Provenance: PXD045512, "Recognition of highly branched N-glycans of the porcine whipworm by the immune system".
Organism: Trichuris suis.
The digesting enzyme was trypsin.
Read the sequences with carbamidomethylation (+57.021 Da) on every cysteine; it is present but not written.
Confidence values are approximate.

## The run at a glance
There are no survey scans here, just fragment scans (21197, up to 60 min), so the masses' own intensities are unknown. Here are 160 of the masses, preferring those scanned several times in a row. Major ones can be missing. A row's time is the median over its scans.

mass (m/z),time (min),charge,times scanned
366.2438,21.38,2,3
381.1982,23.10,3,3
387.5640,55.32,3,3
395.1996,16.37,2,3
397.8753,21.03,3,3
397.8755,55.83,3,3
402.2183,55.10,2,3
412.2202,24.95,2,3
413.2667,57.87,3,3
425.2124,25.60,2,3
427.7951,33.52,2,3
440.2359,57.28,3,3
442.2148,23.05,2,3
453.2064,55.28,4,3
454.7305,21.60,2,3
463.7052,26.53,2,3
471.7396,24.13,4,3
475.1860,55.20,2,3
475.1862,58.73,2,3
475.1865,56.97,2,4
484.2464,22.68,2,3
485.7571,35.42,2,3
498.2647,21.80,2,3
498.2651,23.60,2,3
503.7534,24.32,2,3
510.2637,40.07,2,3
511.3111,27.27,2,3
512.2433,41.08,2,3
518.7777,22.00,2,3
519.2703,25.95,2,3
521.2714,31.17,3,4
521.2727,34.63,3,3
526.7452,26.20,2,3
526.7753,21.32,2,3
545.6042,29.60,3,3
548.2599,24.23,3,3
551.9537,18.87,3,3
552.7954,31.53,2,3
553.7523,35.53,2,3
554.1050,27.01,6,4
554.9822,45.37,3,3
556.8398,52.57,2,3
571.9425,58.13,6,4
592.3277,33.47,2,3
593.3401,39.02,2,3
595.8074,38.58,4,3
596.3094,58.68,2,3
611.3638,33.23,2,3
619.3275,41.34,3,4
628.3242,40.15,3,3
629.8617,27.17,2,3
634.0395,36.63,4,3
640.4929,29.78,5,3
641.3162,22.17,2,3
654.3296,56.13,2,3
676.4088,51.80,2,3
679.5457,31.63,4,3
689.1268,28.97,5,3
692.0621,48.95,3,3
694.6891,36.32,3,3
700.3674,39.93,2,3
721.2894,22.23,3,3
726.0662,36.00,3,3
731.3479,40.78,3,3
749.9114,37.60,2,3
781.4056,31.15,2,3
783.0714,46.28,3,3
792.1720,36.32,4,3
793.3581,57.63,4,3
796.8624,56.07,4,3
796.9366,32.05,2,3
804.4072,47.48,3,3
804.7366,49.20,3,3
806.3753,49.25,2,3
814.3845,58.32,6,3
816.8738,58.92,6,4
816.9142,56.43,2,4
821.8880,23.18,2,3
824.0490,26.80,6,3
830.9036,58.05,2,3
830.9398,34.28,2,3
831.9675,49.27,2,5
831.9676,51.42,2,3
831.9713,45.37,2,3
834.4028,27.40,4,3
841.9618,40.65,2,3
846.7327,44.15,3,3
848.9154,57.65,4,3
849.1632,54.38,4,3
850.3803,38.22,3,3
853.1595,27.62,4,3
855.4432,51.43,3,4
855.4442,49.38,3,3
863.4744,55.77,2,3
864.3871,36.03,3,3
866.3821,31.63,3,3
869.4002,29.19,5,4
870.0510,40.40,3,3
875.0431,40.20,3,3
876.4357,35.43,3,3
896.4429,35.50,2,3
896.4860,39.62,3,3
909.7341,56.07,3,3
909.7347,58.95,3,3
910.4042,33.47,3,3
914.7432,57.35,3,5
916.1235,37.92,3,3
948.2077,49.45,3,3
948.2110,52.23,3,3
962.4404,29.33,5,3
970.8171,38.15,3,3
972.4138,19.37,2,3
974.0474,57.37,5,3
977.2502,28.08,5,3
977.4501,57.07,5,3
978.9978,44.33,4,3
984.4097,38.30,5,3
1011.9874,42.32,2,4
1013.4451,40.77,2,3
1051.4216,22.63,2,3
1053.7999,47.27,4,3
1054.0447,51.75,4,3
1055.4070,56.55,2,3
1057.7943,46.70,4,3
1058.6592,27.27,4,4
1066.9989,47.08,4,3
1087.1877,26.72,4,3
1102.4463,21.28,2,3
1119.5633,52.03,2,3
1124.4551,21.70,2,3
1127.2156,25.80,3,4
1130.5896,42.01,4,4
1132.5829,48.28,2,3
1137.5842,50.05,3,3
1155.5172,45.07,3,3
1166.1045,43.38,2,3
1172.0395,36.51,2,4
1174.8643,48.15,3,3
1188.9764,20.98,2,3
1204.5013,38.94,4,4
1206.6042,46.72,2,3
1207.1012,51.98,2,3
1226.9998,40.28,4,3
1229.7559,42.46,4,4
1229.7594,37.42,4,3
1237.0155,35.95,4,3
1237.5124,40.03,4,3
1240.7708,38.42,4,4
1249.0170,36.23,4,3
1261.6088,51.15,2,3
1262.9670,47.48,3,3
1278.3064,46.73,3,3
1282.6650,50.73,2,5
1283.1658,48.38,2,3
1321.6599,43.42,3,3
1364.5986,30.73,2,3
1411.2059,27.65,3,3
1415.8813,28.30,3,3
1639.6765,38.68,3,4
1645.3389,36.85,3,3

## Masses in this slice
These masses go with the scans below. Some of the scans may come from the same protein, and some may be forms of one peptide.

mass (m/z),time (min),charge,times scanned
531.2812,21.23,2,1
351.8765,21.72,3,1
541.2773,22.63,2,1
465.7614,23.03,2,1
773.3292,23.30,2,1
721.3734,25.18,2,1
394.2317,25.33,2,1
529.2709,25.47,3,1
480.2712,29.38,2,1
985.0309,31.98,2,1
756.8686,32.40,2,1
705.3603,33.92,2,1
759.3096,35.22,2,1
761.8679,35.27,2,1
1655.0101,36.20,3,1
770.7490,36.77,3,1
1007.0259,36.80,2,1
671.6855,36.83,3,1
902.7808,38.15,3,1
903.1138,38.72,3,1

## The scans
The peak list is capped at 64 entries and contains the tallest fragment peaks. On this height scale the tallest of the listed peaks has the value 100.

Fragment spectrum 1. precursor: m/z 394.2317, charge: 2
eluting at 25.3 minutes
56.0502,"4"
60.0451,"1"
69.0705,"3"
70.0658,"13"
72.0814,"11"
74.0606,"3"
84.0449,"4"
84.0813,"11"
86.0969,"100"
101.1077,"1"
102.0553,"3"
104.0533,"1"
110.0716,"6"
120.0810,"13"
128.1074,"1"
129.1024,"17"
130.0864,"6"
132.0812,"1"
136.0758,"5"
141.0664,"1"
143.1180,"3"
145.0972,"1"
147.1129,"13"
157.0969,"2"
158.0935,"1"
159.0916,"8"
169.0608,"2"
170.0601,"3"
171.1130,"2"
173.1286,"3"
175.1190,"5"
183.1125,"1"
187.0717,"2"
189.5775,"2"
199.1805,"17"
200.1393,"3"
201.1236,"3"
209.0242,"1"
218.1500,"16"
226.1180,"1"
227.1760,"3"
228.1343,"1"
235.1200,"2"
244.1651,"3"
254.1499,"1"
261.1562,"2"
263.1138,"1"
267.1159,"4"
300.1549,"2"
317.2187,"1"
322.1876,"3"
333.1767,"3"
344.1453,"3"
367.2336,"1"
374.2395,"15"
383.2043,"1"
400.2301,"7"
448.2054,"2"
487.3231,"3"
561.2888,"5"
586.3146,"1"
Peak identities:
84.0813 immonium K-NH3
86.0969 immonium L/I
101.1077 immonium K
129.1024 y1-H2O
130.0864 y1-NH3
147.1129 y1
187.0717 DA internal
199.1805 a2
200.1393 y2-H2O
201.1236 y2-NH3
218.1500 y2
227.1760 b2
333.1767 y3
344.1453 LDD internal
448.2054 y4
561.2888 y5
Top candidate: LILDDAK [fairly high]

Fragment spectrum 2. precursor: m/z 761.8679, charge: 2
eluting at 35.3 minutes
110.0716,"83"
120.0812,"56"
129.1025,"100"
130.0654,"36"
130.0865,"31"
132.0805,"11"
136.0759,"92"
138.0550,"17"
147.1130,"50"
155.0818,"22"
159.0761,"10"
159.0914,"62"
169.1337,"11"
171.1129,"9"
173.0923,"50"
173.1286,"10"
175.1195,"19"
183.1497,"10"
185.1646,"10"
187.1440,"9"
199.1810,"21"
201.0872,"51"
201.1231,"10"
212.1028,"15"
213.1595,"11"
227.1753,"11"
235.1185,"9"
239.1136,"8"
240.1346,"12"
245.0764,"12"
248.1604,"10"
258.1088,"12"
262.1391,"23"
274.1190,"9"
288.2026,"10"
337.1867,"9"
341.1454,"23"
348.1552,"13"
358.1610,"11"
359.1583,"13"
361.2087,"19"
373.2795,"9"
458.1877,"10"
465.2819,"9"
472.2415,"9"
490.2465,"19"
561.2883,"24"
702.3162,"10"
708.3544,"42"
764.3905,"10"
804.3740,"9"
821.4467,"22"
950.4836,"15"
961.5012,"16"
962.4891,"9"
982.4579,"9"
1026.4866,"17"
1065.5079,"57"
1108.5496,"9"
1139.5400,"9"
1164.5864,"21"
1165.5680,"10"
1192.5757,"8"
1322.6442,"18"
Peak identities:
120.0812 immonium F
129.1025 y1-H2O
130.0865 y1-NH3
147.1130 y1
159.0761 GT internal
173.0923 a2
173.1286 TV-CO internal
201.0872 b2
201.1231 TV internal
245.0764 DE internal
258.1088 b3
262.1391 y2
341.1454 b4-H2O
348.1552 FAE internal
358.1610 DEI internal
359.1583 b4
361.2087 y3
472.2415 y4-H2O
490.2465 y4
561.2883 y5
708.3544 y6
821.4467 y7
950.4836 y8
1065.5079 y9
1164.5864 y10
1322.6442 y12
Top candidate: AEGTVDEIFAEVDK [high]

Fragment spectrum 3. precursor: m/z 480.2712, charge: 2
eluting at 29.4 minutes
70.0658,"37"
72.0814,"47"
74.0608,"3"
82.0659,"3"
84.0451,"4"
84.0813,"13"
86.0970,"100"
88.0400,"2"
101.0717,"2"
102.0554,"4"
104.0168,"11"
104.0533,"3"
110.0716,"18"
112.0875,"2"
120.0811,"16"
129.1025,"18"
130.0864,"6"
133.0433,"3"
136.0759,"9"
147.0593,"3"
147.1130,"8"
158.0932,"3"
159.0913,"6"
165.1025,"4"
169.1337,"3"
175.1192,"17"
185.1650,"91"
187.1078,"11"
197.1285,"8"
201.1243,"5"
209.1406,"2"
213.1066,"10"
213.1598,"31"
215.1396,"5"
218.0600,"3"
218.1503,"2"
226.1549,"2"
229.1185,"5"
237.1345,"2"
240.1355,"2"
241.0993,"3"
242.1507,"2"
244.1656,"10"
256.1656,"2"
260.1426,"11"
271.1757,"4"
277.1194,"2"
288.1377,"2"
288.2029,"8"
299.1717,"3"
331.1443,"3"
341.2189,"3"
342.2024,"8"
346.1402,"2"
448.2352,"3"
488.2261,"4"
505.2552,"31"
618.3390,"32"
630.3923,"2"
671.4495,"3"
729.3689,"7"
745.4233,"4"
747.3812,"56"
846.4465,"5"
Peak identities:
72.0814 immonium V
84.0451 immonium E-H2O
86.0970 immonium L/I
102.0554 immonium E
112.0875 immonium R-NH3
133.0433 immonium C(cam)
158.0932 y1-NH3
175.1192 y1
185.1650 a2
201.1243 VE-CO internal
213.1598 b2
218.0600 GC internal
229.1185 VE internal
271.1757 y2-NH3
288.2029 y2
331.1443 IGC internal
342.2024 b3
448.2352 y3
488.2261 y4-NH3
505.2552 y4
618.3390 y5
729.3689 y6-H2O
747.3812 y6
846.4465 y7
Top candidate: LVEIGCLR [high]

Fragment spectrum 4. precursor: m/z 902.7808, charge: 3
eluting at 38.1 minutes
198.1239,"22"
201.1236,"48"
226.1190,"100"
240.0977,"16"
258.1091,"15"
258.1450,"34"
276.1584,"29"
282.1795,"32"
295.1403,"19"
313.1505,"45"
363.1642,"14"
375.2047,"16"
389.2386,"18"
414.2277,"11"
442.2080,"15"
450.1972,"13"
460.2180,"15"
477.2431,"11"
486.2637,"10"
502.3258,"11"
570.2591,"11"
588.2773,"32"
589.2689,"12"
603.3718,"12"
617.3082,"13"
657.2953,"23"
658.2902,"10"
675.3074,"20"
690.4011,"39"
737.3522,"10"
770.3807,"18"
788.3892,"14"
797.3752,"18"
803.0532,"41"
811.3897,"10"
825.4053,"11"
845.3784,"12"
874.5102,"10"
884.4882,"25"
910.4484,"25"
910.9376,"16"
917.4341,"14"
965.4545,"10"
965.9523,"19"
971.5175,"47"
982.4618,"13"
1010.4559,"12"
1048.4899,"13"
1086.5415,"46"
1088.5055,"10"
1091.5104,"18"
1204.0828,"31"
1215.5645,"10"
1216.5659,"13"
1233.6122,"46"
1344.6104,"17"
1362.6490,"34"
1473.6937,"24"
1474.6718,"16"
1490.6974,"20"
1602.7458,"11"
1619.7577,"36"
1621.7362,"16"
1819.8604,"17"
Peak identities:
198.1239 PQ-CO internal
201.1236 b2
226.1190 PQ internal
240.0977 EQ-H2O internal
258.1091 EQ internal
258.1450 y2-H2O
276.1584 y2
282.1795 b3-H2O
295.1403 PQS-H2O internal
313.1505 PQS internal
363.1642 QSF internal
389.2386 y3
414.2277 y7^2
450.1972 SFQS internal
460.2180 PQSF internal
486.2637 y9^2
502.3258 y4
588.2773 PQSFQ internal
603.3718 y5
617.3082 y11^2
675.3074 PQSFQS internal
690.4011 y6
737.3522 y13-NH3^2
803.0532 y21^3
884.4882 y8
910.4484 y16^2
965.4545 y17-H2O^2
965.9523 y17-NH3^2
971.5175 y9
1086.5415 y10
1091.5104 y19^2
1204.0828 y21^2
1216.5659 y11-NH3
1233.6122 y11
1362.6490 y12
1473.6937 b13
1490.6974 y13
1602.7458 y14-NH3
1619.7577 y14
1819.8604 y16
Top candidate: LSVPQSFQSIEQEFDSGHSTLIEK [high]

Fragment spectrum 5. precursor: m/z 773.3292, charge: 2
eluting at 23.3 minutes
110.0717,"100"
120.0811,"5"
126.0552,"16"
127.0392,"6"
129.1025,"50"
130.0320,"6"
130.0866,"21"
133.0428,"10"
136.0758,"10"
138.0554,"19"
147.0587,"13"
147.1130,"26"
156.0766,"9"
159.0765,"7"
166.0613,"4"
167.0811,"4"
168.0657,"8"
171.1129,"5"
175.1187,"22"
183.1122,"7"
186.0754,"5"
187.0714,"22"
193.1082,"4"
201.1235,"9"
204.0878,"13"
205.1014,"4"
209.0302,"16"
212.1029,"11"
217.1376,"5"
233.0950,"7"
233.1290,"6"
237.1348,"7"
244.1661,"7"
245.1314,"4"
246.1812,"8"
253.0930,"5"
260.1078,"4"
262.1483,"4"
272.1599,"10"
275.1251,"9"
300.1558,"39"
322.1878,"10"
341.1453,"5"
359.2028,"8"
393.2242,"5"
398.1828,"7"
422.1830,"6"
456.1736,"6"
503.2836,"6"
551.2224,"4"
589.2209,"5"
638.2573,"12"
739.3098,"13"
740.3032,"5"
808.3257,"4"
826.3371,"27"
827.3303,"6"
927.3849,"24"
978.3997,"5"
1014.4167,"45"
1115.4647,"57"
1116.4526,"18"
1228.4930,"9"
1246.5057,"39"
Peak identities:
133.0428 immonium C(cam)
159.0765 a2
175.1187 y1
187.0714 b2
262.1483 y2
272.1599 a3
300.1558 b3
422.1830 y3
551.2224 y4
638.2573 y5
739.3098 y6
808.3257 y7-H2O
826.3371 y7
927.3849 y8
1014.4167 y9
1115.4647 y10
1228.4930 y11-H2O
1246.5057 y11
Top candidate: DAIMTSTSTSECSR [high]

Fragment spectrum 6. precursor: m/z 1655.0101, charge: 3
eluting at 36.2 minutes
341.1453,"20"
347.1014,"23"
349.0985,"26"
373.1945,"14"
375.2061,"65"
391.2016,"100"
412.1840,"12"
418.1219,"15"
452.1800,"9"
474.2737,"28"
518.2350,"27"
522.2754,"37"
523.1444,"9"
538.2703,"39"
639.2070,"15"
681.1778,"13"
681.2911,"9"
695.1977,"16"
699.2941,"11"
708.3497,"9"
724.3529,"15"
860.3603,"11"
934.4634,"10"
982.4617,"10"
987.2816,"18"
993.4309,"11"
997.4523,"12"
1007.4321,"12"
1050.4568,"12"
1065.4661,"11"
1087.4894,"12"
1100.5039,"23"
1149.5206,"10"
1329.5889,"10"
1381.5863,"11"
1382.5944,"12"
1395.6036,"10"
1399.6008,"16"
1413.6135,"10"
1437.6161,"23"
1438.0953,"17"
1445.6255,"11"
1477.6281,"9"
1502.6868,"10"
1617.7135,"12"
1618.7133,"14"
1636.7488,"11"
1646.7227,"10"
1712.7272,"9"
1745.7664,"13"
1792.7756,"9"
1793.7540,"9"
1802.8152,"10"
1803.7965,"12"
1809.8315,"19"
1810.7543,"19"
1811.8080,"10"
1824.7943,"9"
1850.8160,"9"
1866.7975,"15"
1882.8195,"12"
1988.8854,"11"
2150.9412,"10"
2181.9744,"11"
Peak identities: -
Top candidate: unknown

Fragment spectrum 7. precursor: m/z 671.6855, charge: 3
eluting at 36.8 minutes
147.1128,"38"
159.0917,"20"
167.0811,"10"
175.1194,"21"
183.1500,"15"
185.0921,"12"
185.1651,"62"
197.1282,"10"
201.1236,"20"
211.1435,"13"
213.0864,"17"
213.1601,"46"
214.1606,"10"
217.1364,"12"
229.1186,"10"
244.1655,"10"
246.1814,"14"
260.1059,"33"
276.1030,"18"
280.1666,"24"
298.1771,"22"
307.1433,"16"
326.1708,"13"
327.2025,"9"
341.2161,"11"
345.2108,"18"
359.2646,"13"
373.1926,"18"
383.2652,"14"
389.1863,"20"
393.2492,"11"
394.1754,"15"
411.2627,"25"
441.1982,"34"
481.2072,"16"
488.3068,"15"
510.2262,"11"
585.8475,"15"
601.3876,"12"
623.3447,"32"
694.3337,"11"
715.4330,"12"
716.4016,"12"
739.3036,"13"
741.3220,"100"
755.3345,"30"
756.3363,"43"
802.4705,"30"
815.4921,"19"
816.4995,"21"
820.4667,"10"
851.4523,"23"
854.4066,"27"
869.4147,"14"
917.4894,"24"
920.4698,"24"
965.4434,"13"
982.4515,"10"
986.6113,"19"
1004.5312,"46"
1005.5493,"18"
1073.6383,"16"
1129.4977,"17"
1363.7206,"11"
Peak identities:
147.1128 y1
183.1500 a2
211.1435 b2
246.1814 y2
280.1666 b3-H2O
298.1771 b3
326.1708 IPD internal
359.2646 y3
383.2652 a4
393.2492 b4-H2O
411.2627 b4
441.1982 PDLD internal
488.3068 y4
601.3876 y5
623.3447 b6
715.4330 y6
802.4705 y7
851.4523 b8
917.4894 y8
920.4698 b9-H2O
1004.5312 y9
Top candidate: IPSIPDLDSASDSNIELVK [high]
Apparently also in the isolation window: VLM[+15.9949]QLPYSSCK (2+), giving b2 213.1601, y2 307.1433, y3 394.1754, y4 481.2072, y6 741.3220, y7 854.4066, y9 1129.4977

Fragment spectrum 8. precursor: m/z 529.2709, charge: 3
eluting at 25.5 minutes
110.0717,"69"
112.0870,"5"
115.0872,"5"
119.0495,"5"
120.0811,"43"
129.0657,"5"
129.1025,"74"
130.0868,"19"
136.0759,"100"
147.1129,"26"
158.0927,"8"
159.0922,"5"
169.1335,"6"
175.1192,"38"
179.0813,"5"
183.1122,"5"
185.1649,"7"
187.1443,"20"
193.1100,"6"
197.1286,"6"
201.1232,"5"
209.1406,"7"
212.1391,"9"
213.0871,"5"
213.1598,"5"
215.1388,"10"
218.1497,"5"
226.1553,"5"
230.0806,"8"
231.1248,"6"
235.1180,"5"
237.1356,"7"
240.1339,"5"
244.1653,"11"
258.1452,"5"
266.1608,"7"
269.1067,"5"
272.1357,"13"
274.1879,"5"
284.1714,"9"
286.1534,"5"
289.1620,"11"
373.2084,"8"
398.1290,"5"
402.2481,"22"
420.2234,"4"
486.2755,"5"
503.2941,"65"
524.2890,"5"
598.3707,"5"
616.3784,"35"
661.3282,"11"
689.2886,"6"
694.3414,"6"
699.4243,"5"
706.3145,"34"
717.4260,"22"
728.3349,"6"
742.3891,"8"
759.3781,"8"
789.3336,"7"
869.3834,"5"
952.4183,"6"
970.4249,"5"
Peak identities:
112.0870 immonium R-NH3
136.0759 immonium Y
158.0927 y1-NH3
175.1192 y1
187.1443 TL-CO internal
197.1286 TL-H2O internal
215.1388 TL internal
272.1357 y2-NH3
289.1620 y2
402.2481 y3
420.2234 b3
503.2941 y4
598.3707 y5-H2O
616.3784 y5
689.2886 b6-NH3
706.3145 b6
717.4260 y6
869.3834 b7
952.4183 b8-H2O
970.4249 b8
Top candidate: KYQGNDYTLTINR [high]

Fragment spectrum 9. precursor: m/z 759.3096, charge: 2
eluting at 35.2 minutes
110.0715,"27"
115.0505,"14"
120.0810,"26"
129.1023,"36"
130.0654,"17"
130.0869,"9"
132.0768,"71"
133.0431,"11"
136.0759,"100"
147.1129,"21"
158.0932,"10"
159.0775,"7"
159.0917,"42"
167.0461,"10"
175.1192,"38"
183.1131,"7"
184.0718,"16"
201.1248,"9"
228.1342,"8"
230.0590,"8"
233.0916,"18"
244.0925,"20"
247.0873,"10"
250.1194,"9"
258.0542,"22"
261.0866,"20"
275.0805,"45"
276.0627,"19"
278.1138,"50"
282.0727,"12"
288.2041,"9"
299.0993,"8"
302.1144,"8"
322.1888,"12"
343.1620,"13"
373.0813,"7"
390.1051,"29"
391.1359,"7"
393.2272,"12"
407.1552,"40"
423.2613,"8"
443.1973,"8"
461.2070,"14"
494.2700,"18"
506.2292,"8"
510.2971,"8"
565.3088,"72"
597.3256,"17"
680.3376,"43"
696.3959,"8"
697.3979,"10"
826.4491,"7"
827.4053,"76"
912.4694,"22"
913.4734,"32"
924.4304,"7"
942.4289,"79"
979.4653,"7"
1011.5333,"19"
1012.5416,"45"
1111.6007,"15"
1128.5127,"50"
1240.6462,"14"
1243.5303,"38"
Peak identities:
120.0810 immonium F
133.0431 immonium C(cam)
158.0932 y1-NH3
159.0917 immonium W
175.1192 y1
247.0873 a2
258.0542 b2-NH3
275.0805 b2
276.0627 CD internal
302.1144 DW internal
322.1888 y2
373.0813 b3-NH3
390.1051 b3
393.2272 y3
494.2700 y4
565.3088 y5
680.3376 y6
827.4053 y7
924.4304 y8-H2O
942.4289 y8
1128.5127 y9
1243.5303 y10
Top candidate: NCDWDFDATAFR [high]

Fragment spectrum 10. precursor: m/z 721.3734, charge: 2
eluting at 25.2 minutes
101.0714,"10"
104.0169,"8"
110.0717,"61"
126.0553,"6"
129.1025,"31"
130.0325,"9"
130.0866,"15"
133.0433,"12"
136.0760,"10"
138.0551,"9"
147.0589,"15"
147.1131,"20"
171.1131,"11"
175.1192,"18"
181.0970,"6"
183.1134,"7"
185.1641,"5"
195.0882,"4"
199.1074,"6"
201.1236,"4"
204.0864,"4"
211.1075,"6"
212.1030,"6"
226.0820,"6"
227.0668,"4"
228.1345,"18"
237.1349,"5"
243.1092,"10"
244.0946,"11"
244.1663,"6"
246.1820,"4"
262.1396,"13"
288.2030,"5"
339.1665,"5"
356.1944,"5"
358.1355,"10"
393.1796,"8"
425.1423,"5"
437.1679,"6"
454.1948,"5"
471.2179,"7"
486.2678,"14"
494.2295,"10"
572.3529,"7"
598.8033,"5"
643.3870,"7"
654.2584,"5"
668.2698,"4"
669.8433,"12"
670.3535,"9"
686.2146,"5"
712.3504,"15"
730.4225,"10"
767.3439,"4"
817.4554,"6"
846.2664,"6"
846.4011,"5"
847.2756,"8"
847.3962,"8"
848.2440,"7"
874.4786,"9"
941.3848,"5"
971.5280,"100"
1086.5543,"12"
Peak identities:
101.0714 immonium Q
175.1192 y1
211.1075 b2-NH3
228.1345 b2
288.2030 y2
339.1665 b3-NH3
356.1944 b3
358.1355 NQD internal
454.1948 b4-NH3
471.2179 b4
486.2678 y10^2
572.3529 y5
598.8033 y12-H2O^2
643.3870 y6
730.4225 y7
817.4554 y8
874.4786 y9
971.5280 y10
1086.5543 y11
Top candidate: LNQDPGSSAGQVLR [high]

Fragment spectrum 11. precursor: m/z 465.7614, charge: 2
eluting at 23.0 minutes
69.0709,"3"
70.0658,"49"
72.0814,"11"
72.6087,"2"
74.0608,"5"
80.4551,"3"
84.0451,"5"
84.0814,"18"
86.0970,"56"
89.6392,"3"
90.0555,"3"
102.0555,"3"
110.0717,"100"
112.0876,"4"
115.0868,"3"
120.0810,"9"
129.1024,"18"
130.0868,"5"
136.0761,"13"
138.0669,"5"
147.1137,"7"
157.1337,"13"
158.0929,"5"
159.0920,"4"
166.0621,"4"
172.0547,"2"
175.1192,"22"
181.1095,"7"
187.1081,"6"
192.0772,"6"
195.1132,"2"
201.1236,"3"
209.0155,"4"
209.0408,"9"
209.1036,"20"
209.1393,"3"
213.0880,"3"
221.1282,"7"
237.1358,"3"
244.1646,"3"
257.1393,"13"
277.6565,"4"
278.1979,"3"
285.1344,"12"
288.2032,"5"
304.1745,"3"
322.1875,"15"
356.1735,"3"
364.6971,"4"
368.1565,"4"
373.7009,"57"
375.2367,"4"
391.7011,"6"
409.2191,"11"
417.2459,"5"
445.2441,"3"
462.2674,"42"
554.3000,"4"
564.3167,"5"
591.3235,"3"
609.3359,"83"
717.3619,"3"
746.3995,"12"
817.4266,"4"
Peak identities:
86.0970 immonium L/I
110.0717 immonium H
112.0876 immonium R-NH3
120.0810 immonium F
157.1337 a2
158.0929 y1-NH3
175.1192 y1
181.1095 AH-CO internal
201.1236 SL internal
209.1036 AH internal
257.1393 HF-CO internal
285.1344 HF internal
288.2032 y2
304.1745 b3-H2O
322.1875 b3
356.1735 AHF internal
364.6971 y6-H2O^2
373.7009 y6^2
375.2367 y3
409.2191 y7^2
445.2441 y4-NH3
462.2674 y4
591.3235 y5-H2O
609.3359 y5
746.3995 y6
817.4266 y7
Top candidate: IAHFSSLR [high]

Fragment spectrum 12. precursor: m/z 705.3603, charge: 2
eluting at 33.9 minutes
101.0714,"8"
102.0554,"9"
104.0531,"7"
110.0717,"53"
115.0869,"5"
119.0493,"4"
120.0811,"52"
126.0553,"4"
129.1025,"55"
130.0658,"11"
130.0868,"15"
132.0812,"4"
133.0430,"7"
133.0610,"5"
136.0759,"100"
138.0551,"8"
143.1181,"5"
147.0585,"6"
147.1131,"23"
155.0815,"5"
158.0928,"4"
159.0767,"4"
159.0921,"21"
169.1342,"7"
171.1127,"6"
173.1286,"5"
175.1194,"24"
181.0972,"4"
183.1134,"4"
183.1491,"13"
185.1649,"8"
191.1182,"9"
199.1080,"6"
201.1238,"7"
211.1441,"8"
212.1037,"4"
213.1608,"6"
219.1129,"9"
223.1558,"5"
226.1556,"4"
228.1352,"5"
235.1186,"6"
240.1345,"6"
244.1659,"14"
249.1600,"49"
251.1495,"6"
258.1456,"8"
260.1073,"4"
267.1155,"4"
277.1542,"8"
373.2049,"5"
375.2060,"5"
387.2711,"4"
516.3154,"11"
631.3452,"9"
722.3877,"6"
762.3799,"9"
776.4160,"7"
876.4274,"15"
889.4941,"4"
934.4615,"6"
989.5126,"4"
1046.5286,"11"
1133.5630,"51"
Peak identities:
102.0554 immonium E
104.0531 immonium M
136.0759 immonium Y
158.0928 y1-NH3
175.1194 y1
240.1345 ISG-H2O internal
249.1600 a2
258.1456 ISG internal
277.1542 b2
387.2711 y3
516.3154 y4
631.3452 y5
762.3799 y6
876.4274 y7
989.5126 y8
1046.5286 y9
1133.5630 y10
Top candidate: YISGLNMDEIVR [high]

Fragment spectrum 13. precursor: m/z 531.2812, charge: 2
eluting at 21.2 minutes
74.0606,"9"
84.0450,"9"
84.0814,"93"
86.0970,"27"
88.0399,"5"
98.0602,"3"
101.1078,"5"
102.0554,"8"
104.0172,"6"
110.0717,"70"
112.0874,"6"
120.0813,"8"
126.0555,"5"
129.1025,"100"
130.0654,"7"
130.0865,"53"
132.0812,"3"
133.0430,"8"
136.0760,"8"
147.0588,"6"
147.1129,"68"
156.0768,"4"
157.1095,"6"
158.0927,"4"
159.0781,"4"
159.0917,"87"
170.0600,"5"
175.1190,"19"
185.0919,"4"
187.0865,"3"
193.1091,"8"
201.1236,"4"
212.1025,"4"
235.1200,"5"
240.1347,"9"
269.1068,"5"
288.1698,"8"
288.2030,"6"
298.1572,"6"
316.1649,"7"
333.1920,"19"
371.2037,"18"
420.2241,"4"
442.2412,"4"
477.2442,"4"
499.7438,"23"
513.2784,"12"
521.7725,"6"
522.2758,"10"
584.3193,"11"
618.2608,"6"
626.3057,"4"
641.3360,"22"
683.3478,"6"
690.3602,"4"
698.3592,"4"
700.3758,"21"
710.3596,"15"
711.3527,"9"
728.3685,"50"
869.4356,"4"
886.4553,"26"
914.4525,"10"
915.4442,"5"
Peak identities:
84.0814 immonium K-NH3
88.0399 immonium D
101.1078 immonium K
112.0874 immonium R-NH3
129.1025 y1-H2O
130.0865 y1-NH3
147.1129 y1
159.0917 immonium W
316.1649 y2-NH3
333.1920 y2
371.2037 b3
420.2241 y3
442.2412 b4
477.2442 y4
513.2784 b5
521.7725 parent-H2O^2
522.2758 parent-H2O^2 isotope
584.3193 b6
641.3360 b7
690.3602 y7
700.3758 a8
710.3596 b8-H2O
728.3685 b8
886.4553 a9
914.4525 b9
Top candidate: RVDAAAGSWK isolated at M+1 [high]

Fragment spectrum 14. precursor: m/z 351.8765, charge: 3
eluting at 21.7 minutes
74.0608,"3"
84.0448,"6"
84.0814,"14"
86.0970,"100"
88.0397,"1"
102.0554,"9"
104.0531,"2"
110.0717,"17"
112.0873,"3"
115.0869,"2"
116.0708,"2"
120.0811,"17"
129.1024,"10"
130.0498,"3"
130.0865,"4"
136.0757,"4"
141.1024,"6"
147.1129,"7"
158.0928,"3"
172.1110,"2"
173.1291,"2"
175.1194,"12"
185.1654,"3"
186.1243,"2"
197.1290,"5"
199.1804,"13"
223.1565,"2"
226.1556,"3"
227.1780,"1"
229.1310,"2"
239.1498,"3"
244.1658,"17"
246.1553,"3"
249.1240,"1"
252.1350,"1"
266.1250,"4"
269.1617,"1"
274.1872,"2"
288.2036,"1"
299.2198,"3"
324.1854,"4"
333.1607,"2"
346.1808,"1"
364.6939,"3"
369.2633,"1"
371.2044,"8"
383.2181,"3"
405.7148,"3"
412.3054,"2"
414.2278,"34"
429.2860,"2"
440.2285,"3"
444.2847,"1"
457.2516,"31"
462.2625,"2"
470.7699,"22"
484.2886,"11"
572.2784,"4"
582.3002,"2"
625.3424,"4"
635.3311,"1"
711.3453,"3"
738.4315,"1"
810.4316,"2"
Peak identities:
86.0970 immonium L/I
88.0397 immonium D
112.0873 immonium R-NH3
158.0928 y1-NH3
175.1194 y1
199.1804 a2
227.1780 b2
229.1310 y4^2
246.1553 y2
364.6939 y6^2
369.2633 LVR internal
371.2044 VRD internal
405.7148 y7-NH3^2
414.2278 y7^2
440.2285 y4-NH3
457.2516 y4
470.7699 y8^2
484.2886 LVRD internal
572.2784 y5
Top candidate: LLVRDPNAR [high]

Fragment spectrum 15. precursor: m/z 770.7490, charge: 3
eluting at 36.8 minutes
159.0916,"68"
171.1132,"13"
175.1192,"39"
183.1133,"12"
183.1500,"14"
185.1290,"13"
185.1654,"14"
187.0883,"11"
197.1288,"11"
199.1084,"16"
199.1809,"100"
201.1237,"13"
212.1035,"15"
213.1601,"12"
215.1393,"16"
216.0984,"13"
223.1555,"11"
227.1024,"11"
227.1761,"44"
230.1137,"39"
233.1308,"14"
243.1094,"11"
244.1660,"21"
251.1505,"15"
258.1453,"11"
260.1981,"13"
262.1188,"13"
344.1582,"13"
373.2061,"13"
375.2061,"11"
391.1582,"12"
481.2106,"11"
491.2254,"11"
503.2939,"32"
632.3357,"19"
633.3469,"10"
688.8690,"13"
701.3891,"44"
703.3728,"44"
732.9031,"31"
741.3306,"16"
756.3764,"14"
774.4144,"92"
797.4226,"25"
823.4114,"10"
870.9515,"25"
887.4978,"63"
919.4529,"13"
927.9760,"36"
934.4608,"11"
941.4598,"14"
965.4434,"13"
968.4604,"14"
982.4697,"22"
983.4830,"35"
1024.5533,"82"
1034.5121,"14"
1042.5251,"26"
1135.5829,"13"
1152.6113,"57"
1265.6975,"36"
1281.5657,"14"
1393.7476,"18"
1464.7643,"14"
Peak identities:
175.1192 y1
185.1290 LA internal
197.1288 IT-H2O internal
199.1809 a2
212.1035 TQ-H2O internal
215.1393 IT internal
223.1555 HL-CO internal
227.1761 b2
230.1137 TQ internal
243.1094 QN internal
251.1505 HL internal
262.1188 NF internal
344.1582 TQN internal
391.1582 NFE internal
491.2254 TQNF internal
503.2939 y4
632.3357 y5
633.3469 y11^2
688.8690 y12-NH3^2
703.3728 y6
732.9031 y13^2
774.4144 y7
797.4226 y14^2
870.9515 y15^2
887.4978 y8
919.4529 y16-NH3^2
927.9760 y16^2
983.4830 y17-NH3^2
1024.5533 y9
1042.5251 y18^2
1135.5829 y10-NH3
1152.6113 y10
1265.6975 y11
1393.7476 y12
1464.7643 y13
Top candidate: IITQNFEAQLQHLAAETQVR [high]

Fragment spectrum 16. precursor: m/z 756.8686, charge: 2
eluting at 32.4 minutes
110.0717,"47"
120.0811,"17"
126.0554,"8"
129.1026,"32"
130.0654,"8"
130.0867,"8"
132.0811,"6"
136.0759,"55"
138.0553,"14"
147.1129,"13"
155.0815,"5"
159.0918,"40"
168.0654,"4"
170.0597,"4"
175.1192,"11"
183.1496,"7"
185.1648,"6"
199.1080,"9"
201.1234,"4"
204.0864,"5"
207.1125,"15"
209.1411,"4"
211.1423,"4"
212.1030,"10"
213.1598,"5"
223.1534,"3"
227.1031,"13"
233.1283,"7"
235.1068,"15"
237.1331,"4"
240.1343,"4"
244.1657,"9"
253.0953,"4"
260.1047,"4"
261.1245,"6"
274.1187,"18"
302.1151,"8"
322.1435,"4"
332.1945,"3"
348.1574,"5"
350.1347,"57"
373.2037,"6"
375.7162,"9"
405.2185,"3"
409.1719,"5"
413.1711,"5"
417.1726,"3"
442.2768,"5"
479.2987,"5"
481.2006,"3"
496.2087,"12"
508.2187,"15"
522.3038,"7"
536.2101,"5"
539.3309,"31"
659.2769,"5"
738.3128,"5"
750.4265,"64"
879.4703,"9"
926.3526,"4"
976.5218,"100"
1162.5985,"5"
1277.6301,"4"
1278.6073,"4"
Peak identities:
136.0759 immonium Y
159.0918 immonium W
175.1192 y1
183.1496 PL-CO internal
199.1080 PE-CO internal
207.1125 a2
211.1423 PL internal
212.1030 PN internal
227.1031 PE internal
235.1068 b2
274.1187 DW-CO internal
302.1151 DW internal
322.1435 a3
350.1347 b3
375.7162 y7^2
442.2768 y4
508.2187 a4
522.3038 y5-NH3
536.2101 b4
539.3309 y5
750.4265 y7
879.4703 y8
976.5218 y9
1162.5985 y10
1277.6301 y11
Top candidate: YADWPEPNPPLGR isolated at M+1 [high]

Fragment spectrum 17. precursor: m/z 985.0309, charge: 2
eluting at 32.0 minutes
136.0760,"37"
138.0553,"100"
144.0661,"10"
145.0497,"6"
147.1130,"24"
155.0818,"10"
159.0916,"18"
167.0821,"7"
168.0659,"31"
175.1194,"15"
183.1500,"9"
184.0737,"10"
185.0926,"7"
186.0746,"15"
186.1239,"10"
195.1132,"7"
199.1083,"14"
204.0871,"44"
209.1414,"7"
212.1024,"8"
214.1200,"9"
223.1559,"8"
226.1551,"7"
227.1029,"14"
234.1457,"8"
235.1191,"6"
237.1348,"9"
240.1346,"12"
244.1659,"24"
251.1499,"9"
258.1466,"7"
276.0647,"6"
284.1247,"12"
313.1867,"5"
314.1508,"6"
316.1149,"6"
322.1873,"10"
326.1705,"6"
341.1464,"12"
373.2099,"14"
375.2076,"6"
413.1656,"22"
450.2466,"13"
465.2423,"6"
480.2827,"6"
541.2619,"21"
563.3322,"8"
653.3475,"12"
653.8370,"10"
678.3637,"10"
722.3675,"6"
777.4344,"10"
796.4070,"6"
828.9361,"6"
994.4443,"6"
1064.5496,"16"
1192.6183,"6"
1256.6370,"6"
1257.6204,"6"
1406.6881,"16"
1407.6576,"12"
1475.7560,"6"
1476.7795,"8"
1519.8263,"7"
Peak identities:
147.1130 y1
186.1239 a2
214.1200 b2
234.1457 y2
313.1867 b3
450.2466 b4
480.2827 y4
563.3322 b5
678.3637 b6
777.4344 b7
828.9361 y14^2
1064.5496 y9
1519.8263 y13
Top candidate: NVVHLDVKPENIMFVSK [high]

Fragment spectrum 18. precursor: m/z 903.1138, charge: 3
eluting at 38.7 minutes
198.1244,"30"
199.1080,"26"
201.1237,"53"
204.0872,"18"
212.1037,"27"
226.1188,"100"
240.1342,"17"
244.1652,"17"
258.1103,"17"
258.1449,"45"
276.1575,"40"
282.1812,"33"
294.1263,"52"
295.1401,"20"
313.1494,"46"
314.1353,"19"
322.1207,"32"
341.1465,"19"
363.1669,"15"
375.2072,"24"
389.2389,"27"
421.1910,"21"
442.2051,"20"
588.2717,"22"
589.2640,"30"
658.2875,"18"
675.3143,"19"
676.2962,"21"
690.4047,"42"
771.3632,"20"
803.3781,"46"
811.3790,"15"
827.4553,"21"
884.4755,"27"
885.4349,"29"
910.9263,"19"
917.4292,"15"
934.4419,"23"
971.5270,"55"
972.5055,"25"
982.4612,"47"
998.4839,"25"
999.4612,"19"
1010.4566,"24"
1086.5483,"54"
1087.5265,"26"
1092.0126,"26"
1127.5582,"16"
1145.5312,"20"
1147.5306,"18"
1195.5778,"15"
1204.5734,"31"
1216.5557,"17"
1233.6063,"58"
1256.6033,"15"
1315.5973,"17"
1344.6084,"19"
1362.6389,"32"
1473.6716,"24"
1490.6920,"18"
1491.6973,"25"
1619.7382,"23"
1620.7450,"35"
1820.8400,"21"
Compared with scan 4, the neutral mass is about 1.00 Da heavier. The peaks in common include scan 4's y2, y3, y6, y8, y9, y10, y11 and y12. Shifted by that mass, divided by the ion's charge: that scan's y13 to 1491.6973, y14 to 1620.7450, y16 to 1820.8400, y19^2 to 1092.0126, y21^2 to 1204.5734.
Peak identities:
201.1237 b2
258.1449 y2-H2O
276.1575 y2
282.1812 b3-H2O
295.1401 PQS-H2O internal
313.1494 PQS internal
363.1669 QSF internal
389.2389 y3
675.3143 PQSFQS internal
690.4047 y6
803.3781 y21^3
827.4553 y7
884.4755 y8
910.9263 y16^2
971.5270 y9
1086.5483 y10
1092.0126 y19^2
1147.5306 y20-NH3^2
1195.5778 y21-H2O^2
1204.5734 y21^2
1233.6063 y11
1362.6389 y12
1473.6716 y13-H2O
1491.6973 y13
1620.7450 y14
1820.8400 y16
Top candidate: LSVPQSFQSIEQ[+0.9840]EFDSGHSTLIEK [fairly high]

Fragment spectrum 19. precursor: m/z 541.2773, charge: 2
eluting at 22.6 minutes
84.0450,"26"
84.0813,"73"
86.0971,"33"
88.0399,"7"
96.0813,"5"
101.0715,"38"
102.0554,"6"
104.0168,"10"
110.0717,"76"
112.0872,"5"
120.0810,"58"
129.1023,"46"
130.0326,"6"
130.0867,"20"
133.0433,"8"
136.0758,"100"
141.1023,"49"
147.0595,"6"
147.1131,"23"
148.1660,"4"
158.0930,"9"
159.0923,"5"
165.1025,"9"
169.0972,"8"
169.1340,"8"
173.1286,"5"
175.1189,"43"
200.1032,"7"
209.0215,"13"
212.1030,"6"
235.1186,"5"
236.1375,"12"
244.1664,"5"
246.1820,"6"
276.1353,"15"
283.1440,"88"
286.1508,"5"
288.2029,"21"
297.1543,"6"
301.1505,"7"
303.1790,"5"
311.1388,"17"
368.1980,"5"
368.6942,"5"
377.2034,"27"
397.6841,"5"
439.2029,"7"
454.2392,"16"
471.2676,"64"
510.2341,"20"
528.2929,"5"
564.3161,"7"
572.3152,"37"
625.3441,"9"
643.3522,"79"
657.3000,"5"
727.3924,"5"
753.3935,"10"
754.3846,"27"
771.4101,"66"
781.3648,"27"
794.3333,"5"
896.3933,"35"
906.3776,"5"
Peak identities:
84.0450 immonium Q-NH3
101.0715 immonium Q
112.0872 immonium R-NH3
120.0810 immonium F
136.0758 immonium Y
141.1023 PA-CO internal
158.0930 y1-NH3
169.0972 PA internal
175.1189 y1
200.1032 QA internal
236.1375 y4^2
276.1353 FQ internal
283.1440 a2
286.1508 y2-NH3
297.1543 PAQ internal
301.1505 QAT internal
303.1790 y2
311.1388 b2
377.2034 y7-H2O^2
454.2392 y4-NH3
471.2676 y4
510.2341 b4
572.3152 y5
625.3441 y6-H2O
643.3522 y6
753.3935 y7-H2O
754.3846 y7-NH3
771.4101 y7
Top candidate: YFQATPAQR [high]

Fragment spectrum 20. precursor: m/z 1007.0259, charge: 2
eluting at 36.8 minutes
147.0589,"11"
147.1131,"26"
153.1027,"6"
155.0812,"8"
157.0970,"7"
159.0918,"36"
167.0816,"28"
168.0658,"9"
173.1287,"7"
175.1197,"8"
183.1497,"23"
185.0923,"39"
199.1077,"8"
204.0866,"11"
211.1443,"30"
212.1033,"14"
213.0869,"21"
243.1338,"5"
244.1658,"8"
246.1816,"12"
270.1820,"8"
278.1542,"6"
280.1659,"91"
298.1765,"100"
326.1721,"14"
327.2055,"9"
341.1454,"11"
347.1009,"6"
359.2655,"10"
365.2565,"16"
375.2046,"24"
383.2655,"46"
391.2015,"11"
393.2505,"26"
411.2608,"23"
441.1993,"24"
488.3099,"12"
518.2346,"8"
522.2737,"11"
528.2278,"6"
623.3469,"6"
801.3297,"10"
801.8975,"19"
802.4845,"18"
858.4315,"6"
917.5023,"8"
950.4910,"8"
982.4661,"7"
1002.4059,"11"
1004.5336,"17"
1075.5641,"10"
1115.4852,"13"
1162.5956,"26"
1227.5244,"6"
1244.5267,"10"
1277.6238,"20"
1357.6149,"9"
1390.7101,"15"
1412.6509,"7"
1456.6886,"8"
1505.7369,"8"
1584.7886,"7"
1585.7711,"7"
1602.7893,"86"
Same neutral mass as scan 7, in a different charge state and at about the same time. The peaks in common include scan 7's b4, b6, y1, y2, y3, y4, y8 and y9.
Peak identities:
147.1131 y1
157.0970 PS-CO internal
167.0816 PS-H2O internal
183.1497 a2
185.0923 PS internal
211.1443 b2
213.0869 PD internal
243.1338 IE internal
246.1816 y2
270.1820 a3
280.1659 b3-H2O
298.1765 b3
326.1721 IPD internal
359.2655 y3
383.2655 a4
393.2505 b4-H2O
411.2608 b4
441.1993 PDLD internal
488.3099 y4
528.2278 PDLDS internal
623.3469 b6
801.8975 y15^2
858.4315 y16^2
917.5023 y8
950.4910 y18^2
1004.5336 y9
1075.5641 y10
1162.5956 y11
1277.6238 y12
1390.7101 y13
1412.6509 b14
1505.7369 y14
1584.7886 y15-H2O
1585.7711 y15-NH3
1602.7893 y15
Top candidate: IPSIPDLDSASDSNIELVK [high]

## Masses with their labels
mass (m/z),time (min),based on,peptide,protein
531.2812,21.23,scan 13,RVDAAAGSWK isolated at M+1,gluconokinase (A0A085NB52)
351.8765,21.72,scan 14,LLVRDPNAR,non-specific serine/threonine protein kinase (A0A085NKK4)
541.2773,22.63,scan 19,YFQATPAQR,gluconokinase (A0A085NB52)
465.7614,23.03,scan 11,IAHFSSLR,non-specific serine/threonine protein kinase (A0A085NKK4)
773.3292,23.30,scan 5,DAIMTSTSTSECSR,gluconokinase (A0A085NB52)
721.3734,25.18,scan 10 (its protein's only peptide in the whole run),LNQDPGSSAGQVLR,"Phosphate carrier protein, mitochondrial (A0A085MF71) (rests on one peptide)"
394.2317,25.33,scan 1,LILDDAK,non-specific serine/threonine protein kinase (A0A085NKK4)
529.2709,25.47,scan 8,KYQGNDYTLTINR,non-specific serine/threonine protein kinase (A0A085NKK4)
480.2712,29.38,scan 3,LVEIGCLR,gluconokinase (A0A085NB52)
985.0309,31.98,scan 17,NVVHLDVKPENIMFVSK,non-specific serine/threonine protein kinase (A0A085NKK4)
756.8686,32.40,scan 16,YADWPEPNPPLGR isolated at M+1,non-specific serine/threonine protein kinase (A0A085NKK4)
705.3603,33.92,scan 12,YISGLNMDEIVR,Phorbol esters/diacylglycerol binding domain protein (A0A085M4E7)
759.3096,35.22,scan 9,NCDWDFDATAFR,non-specific serine/threonine protein kinase (A0A085NKK4)
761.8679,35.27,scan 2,AEGTVDEIFAEVDK,adenylate kinase (A0A085NEI2)
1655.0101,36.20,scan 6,unknown,-
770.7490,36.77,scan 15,IITQNFEAQLQHLAAETQVR,Phorbol esters/diacylglycerol binding domain protein (A0A085M4E7)
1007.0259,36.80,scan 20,IPSIPDLDSASDSNIELVK,gluconokinase (A0A085NB52)
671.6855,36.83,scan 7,IPSIPDLDSASDSNIELVK,gluconokinase (A0A085NB52)
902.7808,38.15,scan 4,LSVPQSFQSIEQEFDSGHSTLIEK,gluconokinase (A0A085NB52)
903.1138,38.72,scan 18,LSVPQSFQSIEQ[+0.9840]EFDSGHSTLIEK,gluconokinase (A0A085NB52)

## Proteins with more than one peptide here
- Scans 1, 8, 9, 11, 14, 16 and 17: 7 peptides of non-specific serine/threonine protein kinase (M514_06799, A0A085NKK4). These scans cover residues 6028-6044, 6123-6134, 6147-6155, 6197-6217, 6287-6299 and 6730-6736 of its 6868 residues.
- Scans 3, 4, 5, 7, 13, 18, 19 and 20: 6 peptides of gluconokinase (M514_06801, A0A085NB52). These scans cover residues 41-64, 114-122, 152-170, 258-281 and 307-314 of its 538 residues.
- Scans 12 and 15: 2 peptides of Phorbol esters/diacylglycerol binding domain protein (M513_07075, A0A085M4E7). These scans cover residues 173-192 and 255-266 of its 674 residues.